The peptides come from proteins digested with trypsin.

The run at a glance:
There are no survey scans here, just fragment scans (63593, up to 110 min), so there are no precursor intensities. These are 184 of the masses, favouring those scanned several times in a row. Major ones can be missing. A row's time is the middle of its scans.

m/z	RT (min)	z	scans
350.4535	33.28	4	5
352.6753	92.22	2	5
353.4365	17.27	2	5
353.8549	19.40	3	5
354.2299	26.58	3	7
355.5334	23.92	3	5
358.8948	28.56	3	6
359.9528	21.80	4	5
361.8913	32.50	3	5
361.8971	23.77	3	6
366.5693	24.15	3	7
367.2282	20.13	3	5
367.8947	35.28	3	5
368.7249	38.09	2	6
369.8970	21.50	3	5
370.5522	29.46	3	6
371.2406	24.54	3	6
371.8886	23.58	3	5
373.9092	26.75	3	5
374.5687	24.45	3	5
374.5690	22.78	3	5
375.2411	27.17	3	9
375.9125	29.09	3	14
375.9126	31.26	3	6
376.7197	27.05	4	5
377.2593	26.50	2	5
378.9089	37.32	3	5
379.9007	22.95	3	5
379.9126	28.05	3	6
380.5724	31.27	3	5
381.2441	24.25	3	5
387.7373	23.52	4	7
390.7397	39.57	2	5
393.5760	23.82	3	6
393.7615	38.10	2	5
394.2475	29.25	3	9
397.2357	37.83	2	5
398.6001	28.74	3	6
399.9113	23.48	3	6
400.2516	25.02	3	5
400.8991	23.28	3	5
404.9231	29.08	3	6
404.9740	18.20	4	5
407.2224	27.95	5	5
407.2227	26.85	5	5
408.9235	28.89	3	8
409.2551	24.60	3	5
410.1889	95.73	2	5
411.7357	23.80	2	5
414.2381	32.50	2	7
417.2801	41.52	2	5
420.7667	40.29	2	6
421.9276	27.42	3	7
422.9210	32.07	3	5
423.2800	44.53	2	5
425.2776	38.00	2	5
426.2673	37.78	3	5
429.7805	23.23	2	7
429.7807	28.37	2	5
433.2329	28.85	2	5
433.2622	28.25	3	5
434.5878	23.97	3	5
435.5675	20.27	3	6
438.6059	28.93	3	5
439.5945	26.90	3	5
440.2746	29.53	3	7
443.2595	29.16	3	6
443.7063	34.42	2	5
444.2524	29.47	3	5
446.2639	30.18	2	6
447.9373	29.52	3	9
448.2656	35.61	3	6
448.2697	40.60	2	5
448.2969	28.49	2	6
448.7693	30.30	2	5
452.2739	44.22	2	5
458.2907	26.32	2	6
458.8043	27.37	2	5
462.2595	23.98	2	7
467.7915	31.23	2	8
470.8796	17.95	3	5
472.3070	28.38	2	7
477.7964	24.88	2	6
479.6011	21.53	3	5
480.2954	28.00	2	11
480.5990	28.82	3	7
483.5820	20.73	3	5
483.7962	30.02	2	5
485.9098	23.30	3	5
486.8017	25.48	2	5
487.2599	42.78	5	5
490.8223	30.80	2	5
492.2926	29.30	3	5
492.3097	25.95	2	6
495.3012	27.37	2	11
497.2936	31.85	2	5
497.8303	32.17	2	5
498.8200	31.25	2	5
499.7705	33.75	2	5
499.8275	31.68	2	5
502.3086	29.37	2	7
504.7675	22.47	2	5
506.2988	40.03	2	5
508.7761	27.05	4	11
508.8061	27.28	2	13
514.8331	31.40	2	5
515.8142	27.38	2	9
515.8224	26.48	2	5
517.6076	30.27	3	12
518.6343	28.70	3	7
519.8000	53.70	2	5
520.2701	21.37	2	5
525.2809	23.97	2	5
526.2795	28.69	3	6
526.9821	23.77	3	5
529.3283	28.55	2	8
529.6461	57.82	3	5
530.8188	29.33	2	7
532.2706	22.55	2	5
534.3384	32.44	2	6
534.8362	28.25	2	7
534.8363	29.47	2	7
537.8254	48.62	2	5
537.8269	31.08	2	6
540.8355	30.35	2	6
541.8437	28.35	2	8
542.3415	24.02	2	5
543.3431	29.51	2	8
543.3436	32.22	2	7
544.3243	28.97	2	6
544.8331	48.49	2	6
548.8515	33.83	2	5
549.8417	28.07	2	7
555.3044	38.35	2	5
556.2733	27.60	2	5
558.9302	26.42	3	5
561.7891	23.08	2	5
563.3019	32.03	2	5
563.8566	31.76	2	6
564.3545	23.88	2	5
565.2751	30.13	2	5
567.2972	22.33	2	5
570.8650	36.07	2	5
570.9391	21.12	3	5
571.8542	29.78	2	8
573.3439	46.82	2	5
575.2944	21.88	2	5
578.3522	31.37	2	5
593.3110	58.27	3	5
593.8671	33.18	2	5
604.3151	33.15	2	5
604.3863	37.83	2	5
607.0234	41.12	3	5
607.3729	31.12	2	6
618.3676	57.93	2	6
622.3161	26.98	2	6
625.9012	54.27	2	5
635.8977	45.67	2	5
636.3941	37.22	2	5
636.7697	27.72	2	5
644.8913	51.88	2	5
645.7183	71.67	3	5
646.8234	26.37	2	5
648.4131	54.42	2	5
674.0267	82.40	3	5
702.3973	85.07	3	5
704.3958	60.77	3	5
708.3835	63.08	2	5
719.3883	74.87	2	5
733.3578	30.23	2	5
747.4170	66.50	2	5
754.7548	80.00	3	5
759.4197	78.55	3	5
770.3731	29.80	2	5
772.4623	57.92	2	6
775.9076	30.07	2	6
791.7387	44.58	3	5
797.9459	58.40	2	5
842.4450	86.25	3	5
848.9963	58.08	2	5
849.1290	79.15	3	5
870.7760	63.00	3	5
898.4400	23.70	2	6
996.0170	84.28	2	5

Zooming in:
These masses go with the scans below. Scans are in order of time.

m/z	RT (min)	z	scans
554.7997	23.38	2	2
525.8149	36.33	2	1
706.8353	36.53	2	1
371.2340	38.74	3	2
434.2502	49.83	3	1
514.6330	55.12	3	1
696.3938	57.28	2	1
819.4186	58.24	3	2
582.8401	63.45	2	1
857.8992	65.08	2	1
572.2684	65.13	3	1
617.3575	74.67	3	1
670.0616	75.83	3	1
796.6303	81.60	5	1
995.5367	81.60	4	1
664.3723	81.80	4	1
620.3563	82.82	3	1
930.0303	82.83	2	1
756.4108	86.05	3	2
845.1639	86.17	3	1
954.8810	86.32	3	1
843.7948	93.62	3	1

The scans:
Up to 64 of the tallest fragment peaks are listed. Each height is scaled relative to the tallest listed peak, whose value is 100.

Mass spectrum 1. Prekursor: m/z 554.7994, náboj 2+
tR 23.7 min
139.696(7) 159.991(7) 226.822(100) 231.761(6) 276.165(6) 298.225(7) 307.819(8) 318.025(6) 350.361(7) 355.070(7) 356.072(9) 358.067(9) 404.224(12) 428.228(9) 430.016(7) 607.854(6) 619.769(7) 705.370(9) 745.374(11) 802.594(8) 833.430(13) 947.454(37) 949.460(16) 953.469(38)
Labelled peaks:
276.17,y2 +TR
404.22,y4 +AG
705.37,b4
833.43,b6 +AG
Putative peptide: [TMTpro]-EAAEAGTR
Est. probability: 30%

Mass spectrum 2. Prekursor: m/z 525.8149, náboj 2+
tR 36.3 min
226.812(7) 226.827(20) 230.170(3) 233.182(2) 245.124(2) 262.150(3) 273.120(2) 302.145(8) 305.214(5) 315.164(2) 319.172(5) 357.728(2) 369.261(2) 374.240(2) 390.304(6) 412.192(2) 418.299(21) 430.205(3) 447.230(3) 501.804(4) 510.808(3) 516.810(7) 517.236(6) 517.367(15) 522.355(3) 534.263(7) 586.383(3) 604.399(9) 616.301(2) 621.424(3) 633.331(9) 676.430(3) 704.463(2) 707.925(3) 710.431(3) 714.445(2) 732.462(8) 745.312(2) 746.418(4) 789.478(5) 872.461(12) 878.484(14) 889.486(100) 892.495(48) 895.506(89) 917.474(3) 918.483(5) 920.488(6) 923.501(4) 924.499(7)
Labelled peaks:
262.15,y2 +SR
319.17,y3 +G
447.23,y4 +Q
534.26,y5 +S
633.33,y6 +V
418.30,b1 +[TMTpro]-L
517.37,b2 +V
604.40,b3 +S
732.46,b4 +Q
789.48,b5 +G
245.12,y2-17
302.15,y3-17
430.21,y4-17
517.24,y5-17
616.30,y6-17
586.38,b3-18
714.45,b4-18
390.30,a1
704.46,a4
516.81,precursor-18^2
273.12,internal SQG
315.16,internal VSQ
305.21,tag ion
Putative peptide: [TMTpro]-LVSQGSR
Est. probability: 99%

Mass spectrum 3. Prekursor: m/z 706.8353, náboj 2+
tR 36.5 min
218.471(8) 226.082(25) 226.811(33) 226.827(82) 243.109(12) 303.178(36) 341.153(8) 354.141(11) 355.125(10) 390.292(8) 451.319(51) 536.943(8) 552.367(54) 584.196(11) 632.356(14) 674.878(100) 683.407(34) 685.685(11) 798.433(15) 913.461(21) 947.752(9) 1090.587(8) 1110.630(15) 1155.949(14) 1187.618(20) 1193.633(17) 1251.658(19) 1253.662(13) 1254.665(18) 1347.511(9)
Labelled peaks:
451.32,y1 +K[TMTpro]
552.37,y2 +T
683.41,y3 +M
798.43,y4 +D
913.46,y5 +D
226.08,b2-18
354.14,b3-18
355.13,b3-17
Putative peptide: [Acetyl]-SNQQDDMTK[TMTpro]
Est. probability: 99%

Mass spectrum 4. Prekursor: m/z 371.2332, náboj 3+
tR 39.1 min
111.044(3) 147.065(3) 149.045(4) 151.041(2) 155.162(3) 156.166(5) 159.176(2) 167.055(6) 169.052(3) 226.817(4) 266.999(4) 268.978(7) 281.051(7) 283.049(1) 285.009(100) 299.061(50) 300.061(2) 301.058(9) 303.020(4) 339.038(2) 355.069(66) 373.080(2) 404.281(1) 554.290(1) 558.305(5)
Labelled peaks: -
Putative peptide: no reliable match

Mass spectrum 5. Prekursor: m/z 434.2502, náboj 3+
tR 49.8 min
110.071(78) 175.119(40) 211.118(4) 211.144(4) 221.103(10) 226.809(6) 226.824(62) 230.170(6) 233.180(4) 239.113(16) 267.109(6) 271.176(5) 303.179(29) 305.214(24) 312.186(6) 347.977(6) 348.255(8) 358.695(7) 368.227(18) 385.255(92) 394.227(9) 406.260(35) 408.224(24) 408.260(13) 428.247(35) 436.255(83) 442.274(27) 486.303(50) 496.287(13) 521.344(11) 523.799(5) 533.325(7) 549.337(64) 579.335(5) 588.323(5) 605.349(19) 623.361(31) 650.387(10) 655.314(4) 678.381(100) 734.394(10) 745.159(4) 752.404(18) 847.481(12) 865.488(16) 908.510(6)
Labelled peaks:
175.12,y1 +R
385.26,y3 +PI
486.30,y4 +T
623.36,y5 +H
312.19,y5^2
752.40,y6 +Q[Deamidated]
865.49,y7 +L
436.26,b1 +[TMTpro]-M
549.34,b2 +L
678.38,b3 +Q[Deamidated]
408.22,b4^2 +H
271.18,y2-17
368.23,y3-17
605.35,y5-18
303.18,y5-18^2
734.39,y6-18
847.48,y7-18
408.26,a1
521.34,a2
650.39,a3
428.25,precursor-18^3
211.12,internal HT-28
211.14,internal PI
221.10,internal HT-18
239.11,internal HT
267.11,internal Q[Deamidated]H
110.07,H immonium
305.21,tag ion
Putative peptide: [TMTpro]-MLQ[Deamidated]HTPIR
Est. probability: 99%

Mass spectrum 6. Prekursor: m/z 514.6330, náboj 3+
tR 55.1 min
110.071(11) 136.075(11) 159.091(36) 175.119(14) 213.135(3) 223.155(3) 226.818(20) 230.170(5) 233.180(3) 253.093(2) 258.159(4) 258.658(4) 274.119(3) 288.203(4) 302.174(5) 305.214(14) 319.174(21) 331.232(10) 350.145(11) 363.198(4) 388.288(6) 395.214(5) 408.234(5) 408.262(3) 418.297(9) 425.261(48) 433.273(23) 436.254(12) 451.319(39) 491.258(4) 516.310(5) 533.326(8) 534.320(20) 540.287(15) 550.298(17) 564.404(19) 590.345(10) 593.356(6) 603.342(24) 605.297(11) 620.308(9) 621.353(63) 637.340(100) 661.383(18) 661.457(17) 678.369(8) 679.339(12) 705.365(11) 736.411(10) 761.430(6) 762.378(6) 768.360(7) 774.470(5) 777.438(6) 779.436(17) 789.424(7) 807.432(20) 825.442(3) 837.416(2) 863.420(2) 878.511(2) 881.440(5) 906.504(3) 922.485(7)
Labelled peaks:
451.32,y1 +K[TMTpro]
564.40,y2 +L
661.46,y3 +P
331.23,y3^2
436.25,b1 +[TMTpro]-M
550.30,b2 +N
679.34,b3 +E
881.44,b5 +TT
762.38,b4-18
863.42,b5-18
408.26,a1
305.21,tag ion
Putative peptide: [TMTpro]-MNETTPLK[TMTpro]
Est. probability: 99%
Looks chimeric with: [TMTpro]-LDGALYNQSTR (3+), giving y1 175.12, y3 363.20, y4 491.26, b2 533.33, b3 590.35, y5 605.30, b4 661.38, y6 768.36, b5 774.47

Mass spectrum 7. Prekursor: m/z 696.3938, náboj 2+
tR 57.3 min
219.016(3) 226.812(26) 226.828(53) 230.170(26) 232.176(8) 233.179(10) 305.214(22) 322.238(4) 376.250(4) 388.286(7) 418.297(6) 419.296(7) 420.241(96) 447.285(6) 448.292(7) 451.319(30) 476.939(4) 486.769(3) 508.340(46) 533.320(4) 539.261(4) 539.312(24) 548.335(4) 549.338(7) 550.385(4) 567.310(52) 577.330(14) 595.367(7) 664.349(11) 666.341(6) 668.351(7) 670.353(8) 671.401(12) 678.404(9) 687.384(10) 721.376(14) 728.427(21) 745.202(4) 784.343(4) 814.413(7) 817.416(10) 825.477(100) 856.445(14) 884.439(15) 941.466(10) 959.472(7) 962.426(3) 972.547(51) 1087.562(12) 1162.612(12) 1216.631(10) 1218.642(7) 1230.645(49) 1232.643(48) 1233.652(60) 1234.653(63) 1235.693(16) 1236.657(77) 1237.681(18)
Labelled peaks:
451.32,y1 +K[TMTpro]
508.34,y2 +G
671.40,y3 +Y
728.43,y4 +G
825.48,y5 +P
972.55,y6 +F
420.24,b1 +[TMTpro]-D
567.31,b2 +F
721.38,b4 +PG
884.44,b5 +Y
941.47,b6 +G
539.31,a2
856.45,a5
687.38,precursor-18^2
305.21,tag ion
Putative peptide: [TMTpro]-DFPGYGK[TMTpro]
Est. probability: 99%

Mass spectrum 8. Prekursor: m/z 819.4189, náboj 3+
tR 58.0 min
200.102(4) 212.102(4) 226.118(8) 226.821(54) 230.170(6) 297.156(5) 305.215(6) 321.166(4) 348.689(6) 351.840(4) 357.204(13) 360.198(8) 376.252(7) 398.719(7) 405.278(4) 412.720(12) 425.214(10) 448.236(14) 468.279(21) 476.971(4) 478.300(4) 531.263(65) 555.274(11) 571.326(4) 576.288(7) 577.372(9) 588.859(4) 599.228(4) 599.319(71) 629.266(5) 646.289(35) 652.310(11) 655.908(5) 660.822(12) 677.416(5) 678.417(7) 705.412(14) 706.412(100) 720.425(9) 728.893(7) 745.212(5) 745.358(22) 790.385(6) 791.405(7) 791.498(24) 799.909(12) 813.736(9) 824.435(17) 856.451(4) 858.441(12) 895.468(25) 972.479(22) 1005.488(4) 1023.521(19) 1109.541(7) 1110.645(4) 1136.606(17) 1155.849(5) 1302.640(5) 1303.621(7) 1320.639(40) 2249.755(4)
Labelled peaks:
360.20,y4
531.26,y6 +GN
646.29,y7 +N[Deamidated]
745.36,y8 +V
858.44,y9 +I
972.48,y10 +N
1109.54,y11 +H
555.27,y11^2
1320.64,y13 +PN
660.82,y13^2
468.28,b1 +[TMTpro]-Y
599.32,b2 +M
824.44,b4 +PQ
895.47,b5 +A
1023.52,b6 +Q
1136.61,b7 +L
799.91,b11^2
856.45,b12^2 +I
629.27,y7-17
1303.62,y13-17
652.31,y13-17^2
791.41,b11-17^2
571.33,a2
813.74,precursor-17^3
200.10,internal QA
212.10,internal PN
226.12,internal PQ
297.16,internal PQA
425.21,internal PQAQ
576.29,internal PNHNI
305.22,tag ion
Putative peptide: [TMTpro]-YMPQAQLPNHNIVN[Deamidated]GNGAGR
Est. probability: 98%

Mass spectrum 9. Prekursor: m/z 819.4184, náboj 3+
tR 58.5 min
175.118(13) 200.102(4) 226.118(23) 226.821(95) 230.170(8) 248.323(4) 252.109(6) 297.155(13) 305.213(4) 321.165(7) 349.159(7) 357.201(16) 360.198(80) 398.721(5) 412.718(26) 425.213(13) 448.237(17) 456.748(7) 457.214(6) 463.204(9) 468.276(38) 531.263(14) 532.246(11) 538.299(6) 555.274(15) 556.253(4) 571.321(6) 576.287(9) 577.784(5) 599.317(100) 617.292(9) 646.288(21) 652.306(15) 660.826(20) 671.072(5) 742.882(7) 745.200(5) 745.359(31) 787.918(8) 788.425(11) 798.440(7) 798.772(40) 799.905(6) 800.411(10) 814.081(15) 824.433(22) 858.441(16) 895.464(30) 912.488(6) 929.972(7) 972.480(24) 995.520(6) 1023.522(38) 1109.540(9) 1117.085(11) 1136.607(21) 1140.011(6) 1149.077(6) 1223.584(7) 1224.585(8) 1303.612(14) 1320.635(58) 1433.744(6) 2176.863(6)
Same precursor as scan 8 and at about the same time. The peaks in common include scan 8's y7, y8, y9, y10, y11, y11^2, y13 and y13^2.
Labelled peaks:
175.12,y1 +R
360.20,y4 +GAG
531.26,y6 +GN
646.29,y7 +N[Deamidated]
745.36,y8 +V
858.44,y9 +I
972.48,y10 +N
1109.54,y11 +H
555.27,y11^2
1223.58,y12 +N
1320.64,y13 +P
660.83,y13^2
468.28,b1 +[TMTpro]-Y
599.32,b2 +M
824.43,b4 +PQ
895.46,b5 +A
1023.52,b6 +Q
1136.61,b7 +L
742.88,b10^2 +PNH
799.91,b11^2 +N
457.21,y5-17
1303.61,y13-17
652.31,y13-17^2
571.32,a2
200.10,internal QA
226.12,internal PQ
252.11,internal NH
297.16,internal PQA
349.16,internal PNH
425.21,internal PQAQ
463.20,internal PNHN
538.30,internal PQAQL
576.29,internal PNHNI
305.21,tag ion
800.41,b11^2 iso1
1224.59,y12 iso1
Putative peptide: [TMTpro]-YMPQAQLPNHNIVN[Deamidated]GNGAGR
Est. probability: 55%
Alternatives: [TMTpro]-YMPQAQLPNHNIVNGN[Deamidated]GAGR (40%)
The fragments leave the site open.

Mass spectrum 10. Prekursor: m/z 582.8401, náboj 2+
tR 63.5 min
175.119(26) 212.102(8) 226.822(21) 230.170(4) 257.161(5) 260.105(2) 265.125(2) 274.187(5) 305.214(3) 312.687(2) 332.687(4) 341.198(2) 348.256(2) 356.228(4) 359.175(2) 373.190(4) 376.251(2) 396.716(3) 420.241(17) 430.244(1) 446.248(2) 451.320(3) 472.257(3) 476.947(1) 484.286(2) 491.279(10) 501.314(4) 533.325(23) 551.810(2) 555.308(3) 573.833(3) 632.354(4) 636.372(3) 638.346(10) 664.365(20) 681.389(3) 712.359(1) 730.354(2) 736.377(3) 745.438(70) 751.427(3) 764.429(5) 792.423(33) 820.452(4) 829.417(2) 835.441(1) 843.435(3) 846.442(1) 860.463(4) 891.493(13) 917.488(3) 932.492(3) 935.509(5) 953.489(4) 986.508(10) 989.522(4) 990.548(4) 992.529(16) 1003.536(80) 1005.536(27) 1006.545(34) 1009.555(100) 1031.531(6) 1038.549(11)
Labelled peaks:
175.12,y1 +R
274.19,y2 +V
501.31,y4 +QV
632.35,y5 +M
745.44,y6 +L
420.24,b1 +[TMTpro]-D
533.33,b2 +L
664.37,b3 +M
792.42,b4 +Q
891.49,b5 +V
257.16,y2-17
356.23,y3-17
484.29,y4-17
636.37,a3
764.43,a4
573.83,precursor-18^2
359.18,internal MQV
373.19,internal LMQ
472.26,internal LMQV
305.21,tag ion
Putative peptide: [TMTpro]-DLMQVVR
Est. probability: 99%

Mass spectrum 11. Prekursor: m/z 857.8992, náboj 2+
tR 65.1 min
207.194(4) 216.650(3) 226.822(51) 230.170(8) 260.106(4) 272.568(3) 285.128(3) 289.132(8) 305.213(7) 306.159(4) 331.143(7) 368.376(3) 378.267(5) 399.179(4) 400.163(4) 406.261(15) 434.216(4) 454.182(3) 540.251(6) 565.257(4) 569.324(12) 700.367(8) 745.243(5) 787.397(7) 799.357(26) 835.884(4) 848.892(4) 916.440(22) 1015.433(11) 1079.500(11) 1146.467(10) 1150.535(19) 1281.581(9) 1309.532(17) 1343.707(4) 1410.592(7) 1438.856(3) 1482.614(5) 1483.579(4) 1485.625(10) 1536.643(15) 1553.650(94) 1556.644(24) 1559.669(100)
Labelled peaks:
306.16,y2 +MR
434.22,y3 +Q
565.26,y4 +M
799.36,y6 +YA
1015.43,y8 +SE
1146.47,y9 +M
1309.53,y10 +Y
406.26,b1 +[TMTpro]-T
569.32,b2 +Y
700.37,b3 +M
787.40,b4 +S
916.44,b5 +E
1079.50,b6 +Y
1150.54,b7 +A
1281.58,b8 +M
289.13,y2-17
378.27,a1
848.89,precursor-18^2
331.14,internal AMQ
305.21,tag ion
Putative peptide: [TMTpro]-TYMSEYAMQMR
Est. probability: 99%

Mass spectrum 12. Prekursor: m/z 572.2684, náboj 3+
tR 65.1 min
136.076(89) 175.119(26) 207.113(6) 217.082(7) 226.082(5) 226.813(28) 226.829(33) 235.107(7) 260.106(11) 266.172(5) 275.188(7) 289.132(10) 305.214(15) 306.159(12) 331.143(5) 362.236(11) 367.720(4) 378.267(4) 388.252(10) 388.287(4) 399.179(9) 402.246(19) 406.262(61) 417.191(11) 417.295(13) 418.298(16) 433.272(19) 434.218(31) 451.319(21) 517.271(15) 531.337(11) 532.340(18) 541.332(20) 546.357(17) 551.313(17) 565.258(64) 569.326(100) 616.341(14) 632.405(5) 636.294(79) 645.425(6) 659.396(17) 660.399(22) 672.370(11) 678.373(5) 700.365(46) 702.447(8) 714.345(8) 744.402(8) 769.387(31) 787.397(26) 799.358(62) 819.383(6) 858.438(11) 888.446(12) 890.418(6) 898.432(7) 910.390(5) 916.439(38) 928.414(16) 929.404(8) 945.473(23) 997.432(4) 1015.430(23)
Same neutral mass as scan 11, at another charge and at about the same time. The peaks in common include that scan's b3, b4, b5, y2, y3, y4, y6 and y8.
Labelled peaks:
175.12,y1 +R
306.16,y2 +M
434.22,y3 +Q
565.26,y4 +M
636.29,y5 +A
799.36,y6 +Y
1015.43,y8 +SE
406.26,b1 +[TMTpro]-T
569.33,b2 +Y
700.37,b3 +M
787.40,b4 +S
916.44,b5 +E
289.13,y2-17
417.19,y3-17
910.39,y7-18
551.31,b2-18
769.39,b4-18
898.43,b5-18
378.27,a1
541.33,a2
672.37,a3
888.45,a5
207.11,internal YA-28
217.08,internal SE
235.11,internal YA
260.11,internal MQ
331.14,internal AMQ
136.08,Y immonium
305.21,tag ion
Putative peptide: [TMTpro]-TYMSEYAMQMR
Est. probability: 99%

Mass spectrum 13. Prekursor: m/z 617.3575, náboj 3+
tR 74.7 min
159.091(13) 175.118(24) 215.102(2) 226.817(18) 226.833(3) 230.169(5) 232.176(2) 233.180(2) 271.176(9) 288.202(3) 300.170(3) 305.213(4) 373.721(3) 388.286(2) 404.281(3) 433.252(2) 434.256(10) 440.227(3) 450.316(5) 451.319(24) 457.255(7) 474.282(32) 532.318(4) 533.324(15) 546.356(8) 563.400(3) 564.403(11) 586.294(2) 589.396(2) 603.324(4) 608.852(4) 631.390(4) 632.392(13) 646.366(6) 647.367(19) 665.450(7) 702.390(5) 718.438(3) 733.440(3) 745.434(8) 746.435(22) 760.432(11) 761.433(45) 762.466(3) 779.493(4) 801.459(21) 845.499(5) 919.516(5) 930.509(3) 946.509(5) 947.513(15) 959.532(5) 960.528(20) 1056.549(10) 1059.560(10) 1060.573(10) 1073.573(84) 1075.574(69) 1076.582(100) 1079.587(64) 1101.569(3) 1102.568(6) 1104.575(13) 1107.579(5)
Labelled peaks:
175.12,y1 +R
646.37,y5
404.28,b1 +[TMTpro]-V
533.32,b2 +E
746.44,b4 +GR
373.72,b4^2
960.53,b6-18
305.21,tag ion
Putative peptide: [TMTpro]-VEGRTMILSRIDR
Est. probability: 40%
Alternatives: [TMTpro]-ESILREQM[Oxidation]RVIR (15%)
The evidence is split between these peptides.
Looks chimeric with: [TMTpro]-EVVEWLR (2+), giving y2 288.20, y3 474.28, y4 603.32, b3 632.39, y5 702.39, b4 761.43, y6 801.46, b5 947.51

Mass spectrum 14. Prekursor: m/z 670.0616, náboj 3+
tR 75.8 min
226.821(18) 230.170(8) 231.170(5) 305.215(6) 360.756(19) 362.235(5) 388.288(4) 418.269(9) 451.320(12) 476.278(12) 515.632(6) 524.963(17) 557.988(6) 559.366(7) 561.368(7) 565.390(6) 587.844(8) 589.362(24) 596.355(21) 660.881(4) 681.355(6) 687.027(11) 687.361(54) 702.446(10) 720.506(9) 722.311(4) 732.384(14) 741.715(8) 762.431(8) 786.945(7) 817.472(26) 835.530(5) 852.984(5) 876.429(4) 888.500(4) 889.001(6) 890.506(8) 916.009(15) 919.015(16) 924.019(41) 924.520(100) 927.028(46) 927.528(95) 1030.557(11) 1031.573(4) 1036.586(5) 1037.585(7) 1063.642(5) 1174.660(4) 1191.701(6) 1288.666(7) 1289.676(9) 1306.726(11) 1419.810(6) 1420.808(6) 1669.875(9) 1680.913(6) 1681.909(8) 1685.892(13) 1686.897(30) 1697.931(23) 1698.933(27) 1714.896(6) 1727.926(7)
Labelled peaks:
720.51,y3 +LK[TMTpro]R
360.76,y3^2
835.53,y4 +D
418.27,y4^2
1063.64,y6 +VE
1191.70,y7 +Q
596.36,y7^2
1306.73,y8 +D
1419.81,y9 +I
362.24,b1 +[TMTpro]-G
476.28,b2 +N
589.36,b3 +L
702.45,b4 +I
817.47,b5 +D
1288.67,b9
587.84,y7-17^2
927.53,b6-18
561.37,a3
305.22,tag ion
1289.68,b9 iso1
1420.81,y9 iso1
Putative peptide: [TMTpro]-GNLIDQVEDLK[TMTpro]R
Est. probability: 99%

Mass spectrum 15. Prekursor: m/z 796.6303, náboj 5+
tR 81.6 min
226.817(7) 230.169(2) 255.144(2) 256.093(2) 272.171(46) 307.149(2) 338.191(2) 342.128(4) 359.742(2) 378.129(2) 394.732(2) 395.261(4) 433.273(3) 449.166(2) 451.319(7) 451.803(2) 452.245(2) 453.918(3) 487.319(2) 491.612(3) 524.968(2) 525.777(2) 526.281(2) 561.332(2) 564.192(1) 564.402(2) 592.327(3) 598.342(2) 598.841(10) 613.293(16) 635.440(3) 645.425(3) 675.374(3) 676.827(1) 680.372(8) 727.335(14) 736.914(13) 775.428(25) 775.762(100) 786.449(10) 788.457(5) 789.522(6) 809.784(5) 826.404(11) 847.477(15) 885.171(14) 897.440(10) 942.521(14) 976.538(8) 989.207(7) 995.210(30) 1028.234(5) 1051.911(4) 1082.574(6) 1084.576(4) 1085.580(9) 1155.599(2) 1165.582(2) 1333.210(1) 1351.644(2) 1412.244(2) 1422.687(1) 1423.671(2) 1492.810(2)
Labelled peaks:
272.17,y2 +PR
613.29,y5 +PED
307.15,y5^2
727.34,y6 +N
826.40,y7 +V
897.44,y8 +A
592.33,b3 +[TMTpro]-TAD
598.84,b6^2 +GK[TMTpro]D
680.37,b7^2 +Y
736.91,b8^2 +L
786.45,b9^2 +V
809.78,b17^3
847.48,b18^3 +L
885.17,b19^3 +L
942.52,b21^3 +GD
995.21,b23^3 +TG
1028.23,b24^3 +V
1051.91,b25^3 +A
255.14,y2-17
1422.69,y14-17
342.13,internal PED
Putative peptide: [TMTpro]-TADGK[TMTpro]DYLVVATTRPETLLGDTGVAVNPEDPR
Est. probability: 90%

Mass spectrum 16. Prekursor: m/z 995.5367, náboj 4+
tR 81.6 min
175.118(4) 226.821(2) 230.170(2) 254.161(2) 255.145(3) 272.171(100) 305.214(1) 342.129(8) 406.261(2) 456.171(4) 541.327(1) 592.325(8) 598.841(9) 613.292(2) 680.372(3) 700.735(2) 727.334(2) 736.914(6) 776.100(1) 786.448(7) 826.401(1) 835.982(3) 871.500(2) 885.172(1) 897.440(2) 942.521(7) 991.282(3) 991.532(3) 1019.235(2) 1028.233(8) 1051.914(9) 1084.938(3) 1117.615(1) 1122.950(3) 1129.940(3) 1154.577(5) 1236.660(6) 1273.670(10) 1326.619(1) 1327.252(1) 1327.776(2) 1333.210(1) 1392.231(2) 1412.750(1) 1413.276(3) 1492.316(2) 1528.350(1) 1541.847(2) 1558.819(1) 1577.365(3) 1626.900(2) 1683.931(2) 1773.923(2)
The same neutral mass as scan 15, in a different charge state and at about the same time. The peaks in common include that scan's b21^3, b24^3, b25^3, y2, y5, y6, y7 and y8.
Labelled peaks:
175.12,y1 +R
272.17,y2 +P
613.29,y5 +PED
727.33,y6 +N
826.40,y7 +V
897.44,y8 +A
1154.58,y11 +TGV
1326.62,y13 +GD
1392.23,y26^2
1129.94,y29^3 +GK[TMTpro]D
406.26,b1 +[TMTpro]-T
592.33,b3 +AD
541.33,b5^2 +GK[TMTpro]
598.84,b6^2 +D
680.37,b7^2 +Y
736.91,b8^2 +L
786.45,b9^2 +V
835.98,b10^2 +V
871.50,b11^2 +A
700.74,b14^3 +TTR
776.10,b16^3 +PE
1327.25,b19^2 +TLL
885.17,b19^3
1413.28,b21^2 +GD
942.52,b21^3
1492.32,b23^2 +TG
1541.85,b24^2 +V
1028.23,b24^3
1577.37,b25^2 +A
1051.91,b25^3
1626.90,b26^2 +V
1084.94,b26^3
1683.93,b27^2 +N
1122.95,b27^3
1236.66,b30^3 +PED
254.16,y2-18
255.15,y2-17
991.28,precursor-17^4
342.13,internal PED
456.17,internal NPED
305.21,tag ion
991.53,precursor-17^4 iso1
Putative peptide: [TMTpro]-TADGK[TMTpro]DYLVVATTRPETLLGDTGVAVNPEDPR
Est. probability: 99%

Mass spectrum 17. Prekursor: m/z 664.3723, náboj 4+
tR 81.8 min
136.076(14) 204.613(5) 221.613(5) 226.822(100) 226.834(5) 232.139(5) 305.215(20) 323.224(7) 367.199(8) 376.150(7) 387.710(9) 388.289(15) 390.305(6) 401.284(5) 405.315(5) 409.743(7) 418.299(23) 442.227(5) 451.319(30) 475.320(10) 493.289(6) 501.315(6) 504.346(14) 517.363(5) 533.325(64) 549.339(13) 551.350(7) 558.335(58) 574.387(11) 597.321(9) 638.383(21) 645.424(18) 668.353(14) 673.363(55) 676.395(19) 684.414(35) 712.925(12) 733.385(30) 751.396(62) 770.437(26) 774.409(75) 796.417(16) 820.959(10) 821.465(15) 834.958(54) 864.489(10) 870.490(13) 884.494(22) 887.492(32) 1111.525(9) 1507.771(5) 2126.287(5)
Labelled peaks:
232.14,y2 +GR
501.32,y5 +GLV
558.34,y6 +G
673.36,y7 +N[Deamidated]
774.41,y8 +T
387.71,y8^2
887.49,y9 +L
418.30,b1 +[TMTpro]-L
549.34,b2 +M
751.40,b4 +DS
864.49,b5 +I
684.41,b7^2 +AK[TMTpro]
712.93,b8^2 +G
770.44,b9^2 +D
834.96,b10^2 +E
884.49,b11^2 +V
733.39,b4-18
390.31,a1
504.35,internal AK[TMTpro]
676.40,internal AK[TMTpro]GD
305.22,tag ion
Putative peptide: [TMTpro]-LMDSIAK[TMTpro]GDEVLTN[Deamidated]GGLVGR
Est. probability: 99%

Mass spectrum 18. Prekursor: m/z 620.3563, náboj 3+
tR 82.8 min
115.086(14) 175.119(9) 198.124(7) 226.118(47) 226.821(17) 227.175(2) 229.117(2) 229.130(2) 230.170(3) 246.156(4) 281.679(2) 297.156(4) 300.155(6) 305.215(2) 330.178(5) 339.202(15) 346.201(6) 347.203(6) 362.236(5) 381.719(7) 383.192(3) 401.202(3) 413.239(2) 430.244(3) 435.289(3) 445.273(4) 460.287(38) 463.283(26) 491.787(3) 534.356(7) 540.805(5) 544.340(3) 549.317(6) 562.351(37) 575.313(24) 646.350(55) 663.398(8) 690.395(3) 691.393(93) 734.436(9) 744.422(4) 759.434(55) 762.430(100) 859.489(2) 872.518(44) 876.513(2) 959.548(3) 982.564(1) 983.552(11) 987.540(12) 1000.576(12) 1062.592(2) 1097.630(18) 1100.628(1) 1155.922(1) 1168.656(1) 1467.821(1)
Labelled peaks:
175.12,y1 +R
246.16,y2 +A
347.20,y3 +T
460.29,y4 +I
575.31,y5 +D
646.35,y6 +A
759.43,y7 +L
872.52,y8 +L
1000.58,y9 +Q
1097.63,y10 +P
549.32,y10^2
1168.66,y11 +A
362.24,b1 +[TMTpro]-G
463.28,b2 +T
562.35,b3 +V
691.39,b4 +E
762.43,b5 +A
859.49,b6 +P
987.54,b7 +Q
1100.63,b8 +L
229.13,y2-17
330.18,y3-17
982.56,y9-18
983.55,y9-17
491.79,y9-18^2
540.81,y10-17^2
445.27,b2-18
544.34,b3-18
744.42,b5-18
435.29,a2
534.36,a3
663.40,a4
734.44,a5
959.55,a7
198.12,internal PQ-28
226.12,internal PQ
227.18,internal LL
229.12,internal VE
297.16,internal APQ
300.16,internal VEA
339.20,internal PQL
401.20,internal TVEA
413.24,internal LLAD
305.22,tag ion
Putative peptide: [TMTpro]-GTVEAPQLLADITAR
Est. probability: 99%

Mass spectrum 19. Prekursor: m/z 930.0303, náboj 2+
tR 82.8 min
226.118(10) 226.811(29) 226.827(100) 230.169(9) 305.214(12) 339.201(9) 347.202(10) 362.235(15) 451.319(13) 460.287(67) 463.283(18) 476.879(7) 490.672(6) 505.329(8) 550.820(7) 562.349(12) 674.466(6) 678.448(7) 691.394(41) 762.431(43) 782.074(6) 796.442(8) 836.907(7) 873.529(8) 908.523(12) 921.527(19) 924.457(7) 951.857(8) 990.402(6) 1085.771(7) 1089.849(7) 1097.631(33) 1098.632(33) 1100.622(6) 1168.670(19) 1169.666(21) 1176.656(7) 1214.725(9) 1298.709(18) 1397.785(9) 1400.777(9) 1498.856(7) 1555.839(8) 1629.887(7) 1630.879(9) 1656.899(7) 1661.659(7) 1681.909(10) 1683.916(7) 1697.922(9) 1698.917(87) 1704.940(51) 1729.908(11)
Same neutral mass as scan 18, in a different charge state and at about the same time. The peaks in common include scan 18's b3, b4, b5, b8, y3, y4, y10 and y11.
Labelled peaks:
347.20,y3 +TAR
460.29,y4 +I
1097.63,y10
1168.67,y11 +A
362.24,b1 +[TMTpro]-G
463.28,b2 +T
562.35,b3 +V
691.39,b4 +E
762.43,b5 +A
1100.62,b8 +PQL
339.20,internal PQL
305.21,tag ion
1098.63,y10 iso1
1169.67,y11 iso1
Putative peptide: [TMTpro]-GTVEAPQLLADITAR
Est. probability: 99%

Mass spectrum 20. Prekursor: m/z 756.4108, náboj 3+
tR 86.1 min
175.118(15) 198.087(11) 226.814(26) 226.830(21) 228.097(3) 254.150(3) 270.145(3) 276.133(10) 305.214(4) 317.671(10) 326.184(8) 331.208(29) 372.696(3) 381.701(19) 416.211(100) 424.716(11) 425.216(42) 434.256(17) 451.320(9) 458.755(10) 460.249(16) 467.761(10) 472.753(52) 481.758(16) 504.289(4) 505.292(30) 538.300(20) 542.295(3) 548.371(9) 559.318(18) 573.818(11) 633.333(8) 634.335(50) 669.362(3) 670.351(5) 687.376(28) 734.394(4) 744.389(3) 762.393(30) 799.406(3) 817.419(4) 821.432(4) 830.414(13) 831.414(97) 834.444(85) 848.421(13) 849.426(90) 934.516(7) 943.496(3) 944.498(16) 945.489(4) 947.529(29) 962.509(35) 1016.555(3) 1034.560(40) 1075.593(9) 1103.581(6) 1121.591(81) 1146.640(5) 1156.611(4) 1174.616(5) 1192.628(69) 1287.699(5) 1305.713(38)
Labelled peaks:
175.12,y1 +R
331.21,y3 +GV
460.25,y4 +E
559.32,y5 +V
687.38,y6 +Q
834.44,y7 +F
947.53,y8 +L
1034.56,y9 +S
1121.59,y10 +S
1192.63,y11 +A
1305.71,y12 +L
434.26,b1 +[TMTpro]-E
505.29,b2 +A
634.34,b3 +E
762.39,b4 +Q
849.43,b5 +S
962.51,b6 +I
1075.59,b7 +L
1146.64,b8 +A
542.30,y5-17
669.36,y6-18
670.35,y6-17
817.42,y7-17
1016.56,y9-18
1103.58,y10-18
1174.62,y11-18
1287.70,y12-18
744.39,b4-18
831.41,b5-18
944.50,b6-18
945.49,b6-17
734.39,a4
821.43,a5
934.52,a6
276.13,internal FQ
305.21,tag ion
Putative peptide: [TMTpro]-EAEQSILASSLFQVEGVR
Est. probability: 99%

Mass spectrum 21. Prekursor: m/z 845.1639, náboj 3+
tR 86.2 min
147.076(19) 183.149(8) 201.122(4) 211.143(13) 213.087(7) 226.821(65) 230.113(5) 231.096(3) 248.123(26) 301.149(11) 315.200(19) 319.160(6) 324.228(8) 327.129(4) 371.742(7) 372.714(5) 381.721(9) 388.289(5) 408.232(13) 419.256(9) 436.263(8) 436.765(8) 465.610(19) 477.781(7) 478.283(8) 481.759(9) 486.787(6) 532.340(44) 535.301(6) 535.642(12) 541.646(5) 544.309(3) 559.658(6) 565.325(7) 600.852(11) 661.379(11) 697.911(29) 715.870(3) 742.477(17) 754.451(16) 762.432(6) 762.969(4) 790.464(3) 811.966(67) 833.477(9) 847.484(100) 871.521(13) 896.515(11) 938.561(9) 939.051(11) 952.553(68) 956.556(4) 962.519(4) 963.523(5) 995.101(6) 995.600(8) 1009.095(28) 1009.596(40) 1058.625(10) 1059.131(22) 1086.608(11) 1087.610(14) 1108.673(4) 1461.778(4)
Labelled peaks:
147.08,y1 +Q
248.12,y2 +T
319.16,y3 +A
532.34,b3 +[TMTpro]-GAV
661.38,b4 +E
762.43,b5 +T
833.48,b6 +A
962.52,b7 +E
697.91,b8^2 +K[TMTpro]
754.45,b9^2 +L
811.97,b10^2 +D
847.48,b11^2 +A
952.55,b13^2 +PL
1009.10,b14^2 +I
1058.63,b15^2 +V
230.11,y2-18
231.10,y2-17
301.15,y3-18
183.15,internal PL-28
211.14,internal PL
324.23,internal PLI
790.46,internal EK[TMTpro]LD
1009.60,b14^2 iso1
1059.13,b15^2 iso1
Putative peptide: [TMTpro]-GAVETAEK[TMTpro]LDAPLIVVATQ
Est. probability: 99%

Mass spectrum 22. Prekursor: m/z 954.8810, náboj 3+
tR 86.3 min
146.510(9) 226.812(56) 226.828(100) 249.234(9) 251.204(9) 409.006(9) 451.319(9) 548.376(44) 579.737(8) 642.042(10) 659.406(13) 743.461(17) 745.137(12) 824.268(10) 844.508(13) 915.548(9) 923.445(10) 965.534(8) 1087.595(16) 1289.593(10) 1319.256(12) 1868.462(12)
Labelled peaks:
451.32,y1 +K[TMTpro]
548.38,y2 +P
743.46,b4
844.51,b5 +T
915.55,b6 +A
1087.60,b8 +GD
659.41,y3-17
965.53,y16-18^2
Putative peptide: [TMTpro]-EIPVTAGDLDVTILSTGTVQPK[TMTpro]
Est. probability: 90%

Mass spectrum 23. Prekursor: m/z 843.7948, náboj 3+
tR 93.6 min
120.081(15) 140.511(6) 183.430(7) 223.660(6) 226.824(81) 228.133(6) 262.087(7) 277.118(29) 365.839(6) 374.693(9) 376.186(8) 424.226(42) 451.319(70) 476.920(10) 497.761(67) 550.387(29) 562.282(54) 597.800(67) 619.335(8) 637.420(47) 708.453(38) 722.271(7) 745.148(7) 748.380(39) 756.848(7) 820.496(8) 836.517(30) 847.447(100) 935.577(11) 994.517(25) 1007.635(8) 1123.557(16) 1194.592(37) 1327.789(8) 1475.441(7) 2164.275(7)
Labelled peaks:
451.32,y1 +K[TMTpro]
550.39,y2 +V
637.42,y3 +S
708.45,y4 +A
836.52,y5 +Q
935.58,y6 +V
619.34,b3 +[TMTpro]-AQD
748.38,b4 +E
847.45,b5 +V
994.52,b6 +F
1123.56,b7 +E
1194.59,b8 +A
228.13,internal VQ
277.12,internal FE
376.19,internal EVF
120.08,F immonium
Putative peptide: [TMTpro]-AQDEVFEALESAVQASVK[TMTpro]
Est. probability: 99%

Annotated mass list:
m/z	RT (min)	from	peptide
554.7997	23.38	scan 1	[TMTpro]-EAAEAGTR (only a guess)
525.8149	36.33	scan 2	[TMTpro]-LVSQGSR
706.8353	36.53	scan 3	[Acetyl]-SNQQDDMTK[TMTpro]
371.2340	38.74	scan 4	unknown
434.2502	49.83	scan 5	[TMTpro]-MLQ[Deamidated]HTPIR
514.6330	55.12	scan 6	[TMTpro]-MNETTPLK[TMTpro]
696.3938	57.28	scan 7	[TMTpro]-DFPGYGK[TMTpro]
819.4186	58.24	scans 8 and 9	[TMTpro]-YMPQAQLPNHNIVN[Deamidated]GNGAGR
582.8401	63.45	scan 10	[TMTpro]-DLMQVVR
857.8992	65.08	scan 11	[TMTpro]-TYMSEYAMQMR
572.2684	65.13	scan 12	[TMTpro]-TYMSEYAMQMR
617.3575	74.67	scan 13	[TMTpro]-VEGRTMILSRIDR (only a guess)
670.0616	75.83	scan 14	[TMTpro]-GNLIDQVEDLK[TMTpro]R
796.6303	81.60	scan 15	[TMTpro]-TADGK[TMTpro]DYLVVATTRPETLLGDTGVAVNPEDPR
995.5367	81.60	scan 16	[TMTpro]-TADGK[TMTpro]DYLVVATTRPETLLGDTGVAVNPEDPR
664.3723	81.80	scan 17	[TMTpro]-LMDSIAK[TMTpro]GDEVLTN[Deamidated]GGLVGR
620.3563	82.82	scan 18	[TMTpro]-GTVEAPQLLADITAR
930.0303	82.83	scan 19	[TMTpro]-GTVEAPQLLADITAR
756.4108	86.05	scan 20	[TMTpro]-EAEQSILASSLFQVEGVR
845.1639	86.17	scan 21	[TMTpro]-GAVETAEK[TMTpro]LDAPLIVVATQ
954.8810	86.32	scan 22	[TMTpro]-EIPVTAGDLDVTILSTGTVQPK[TMTpro]
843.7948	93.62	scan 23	[TMTpro]-AQDEVFEALESAVQASVK[TMTpro]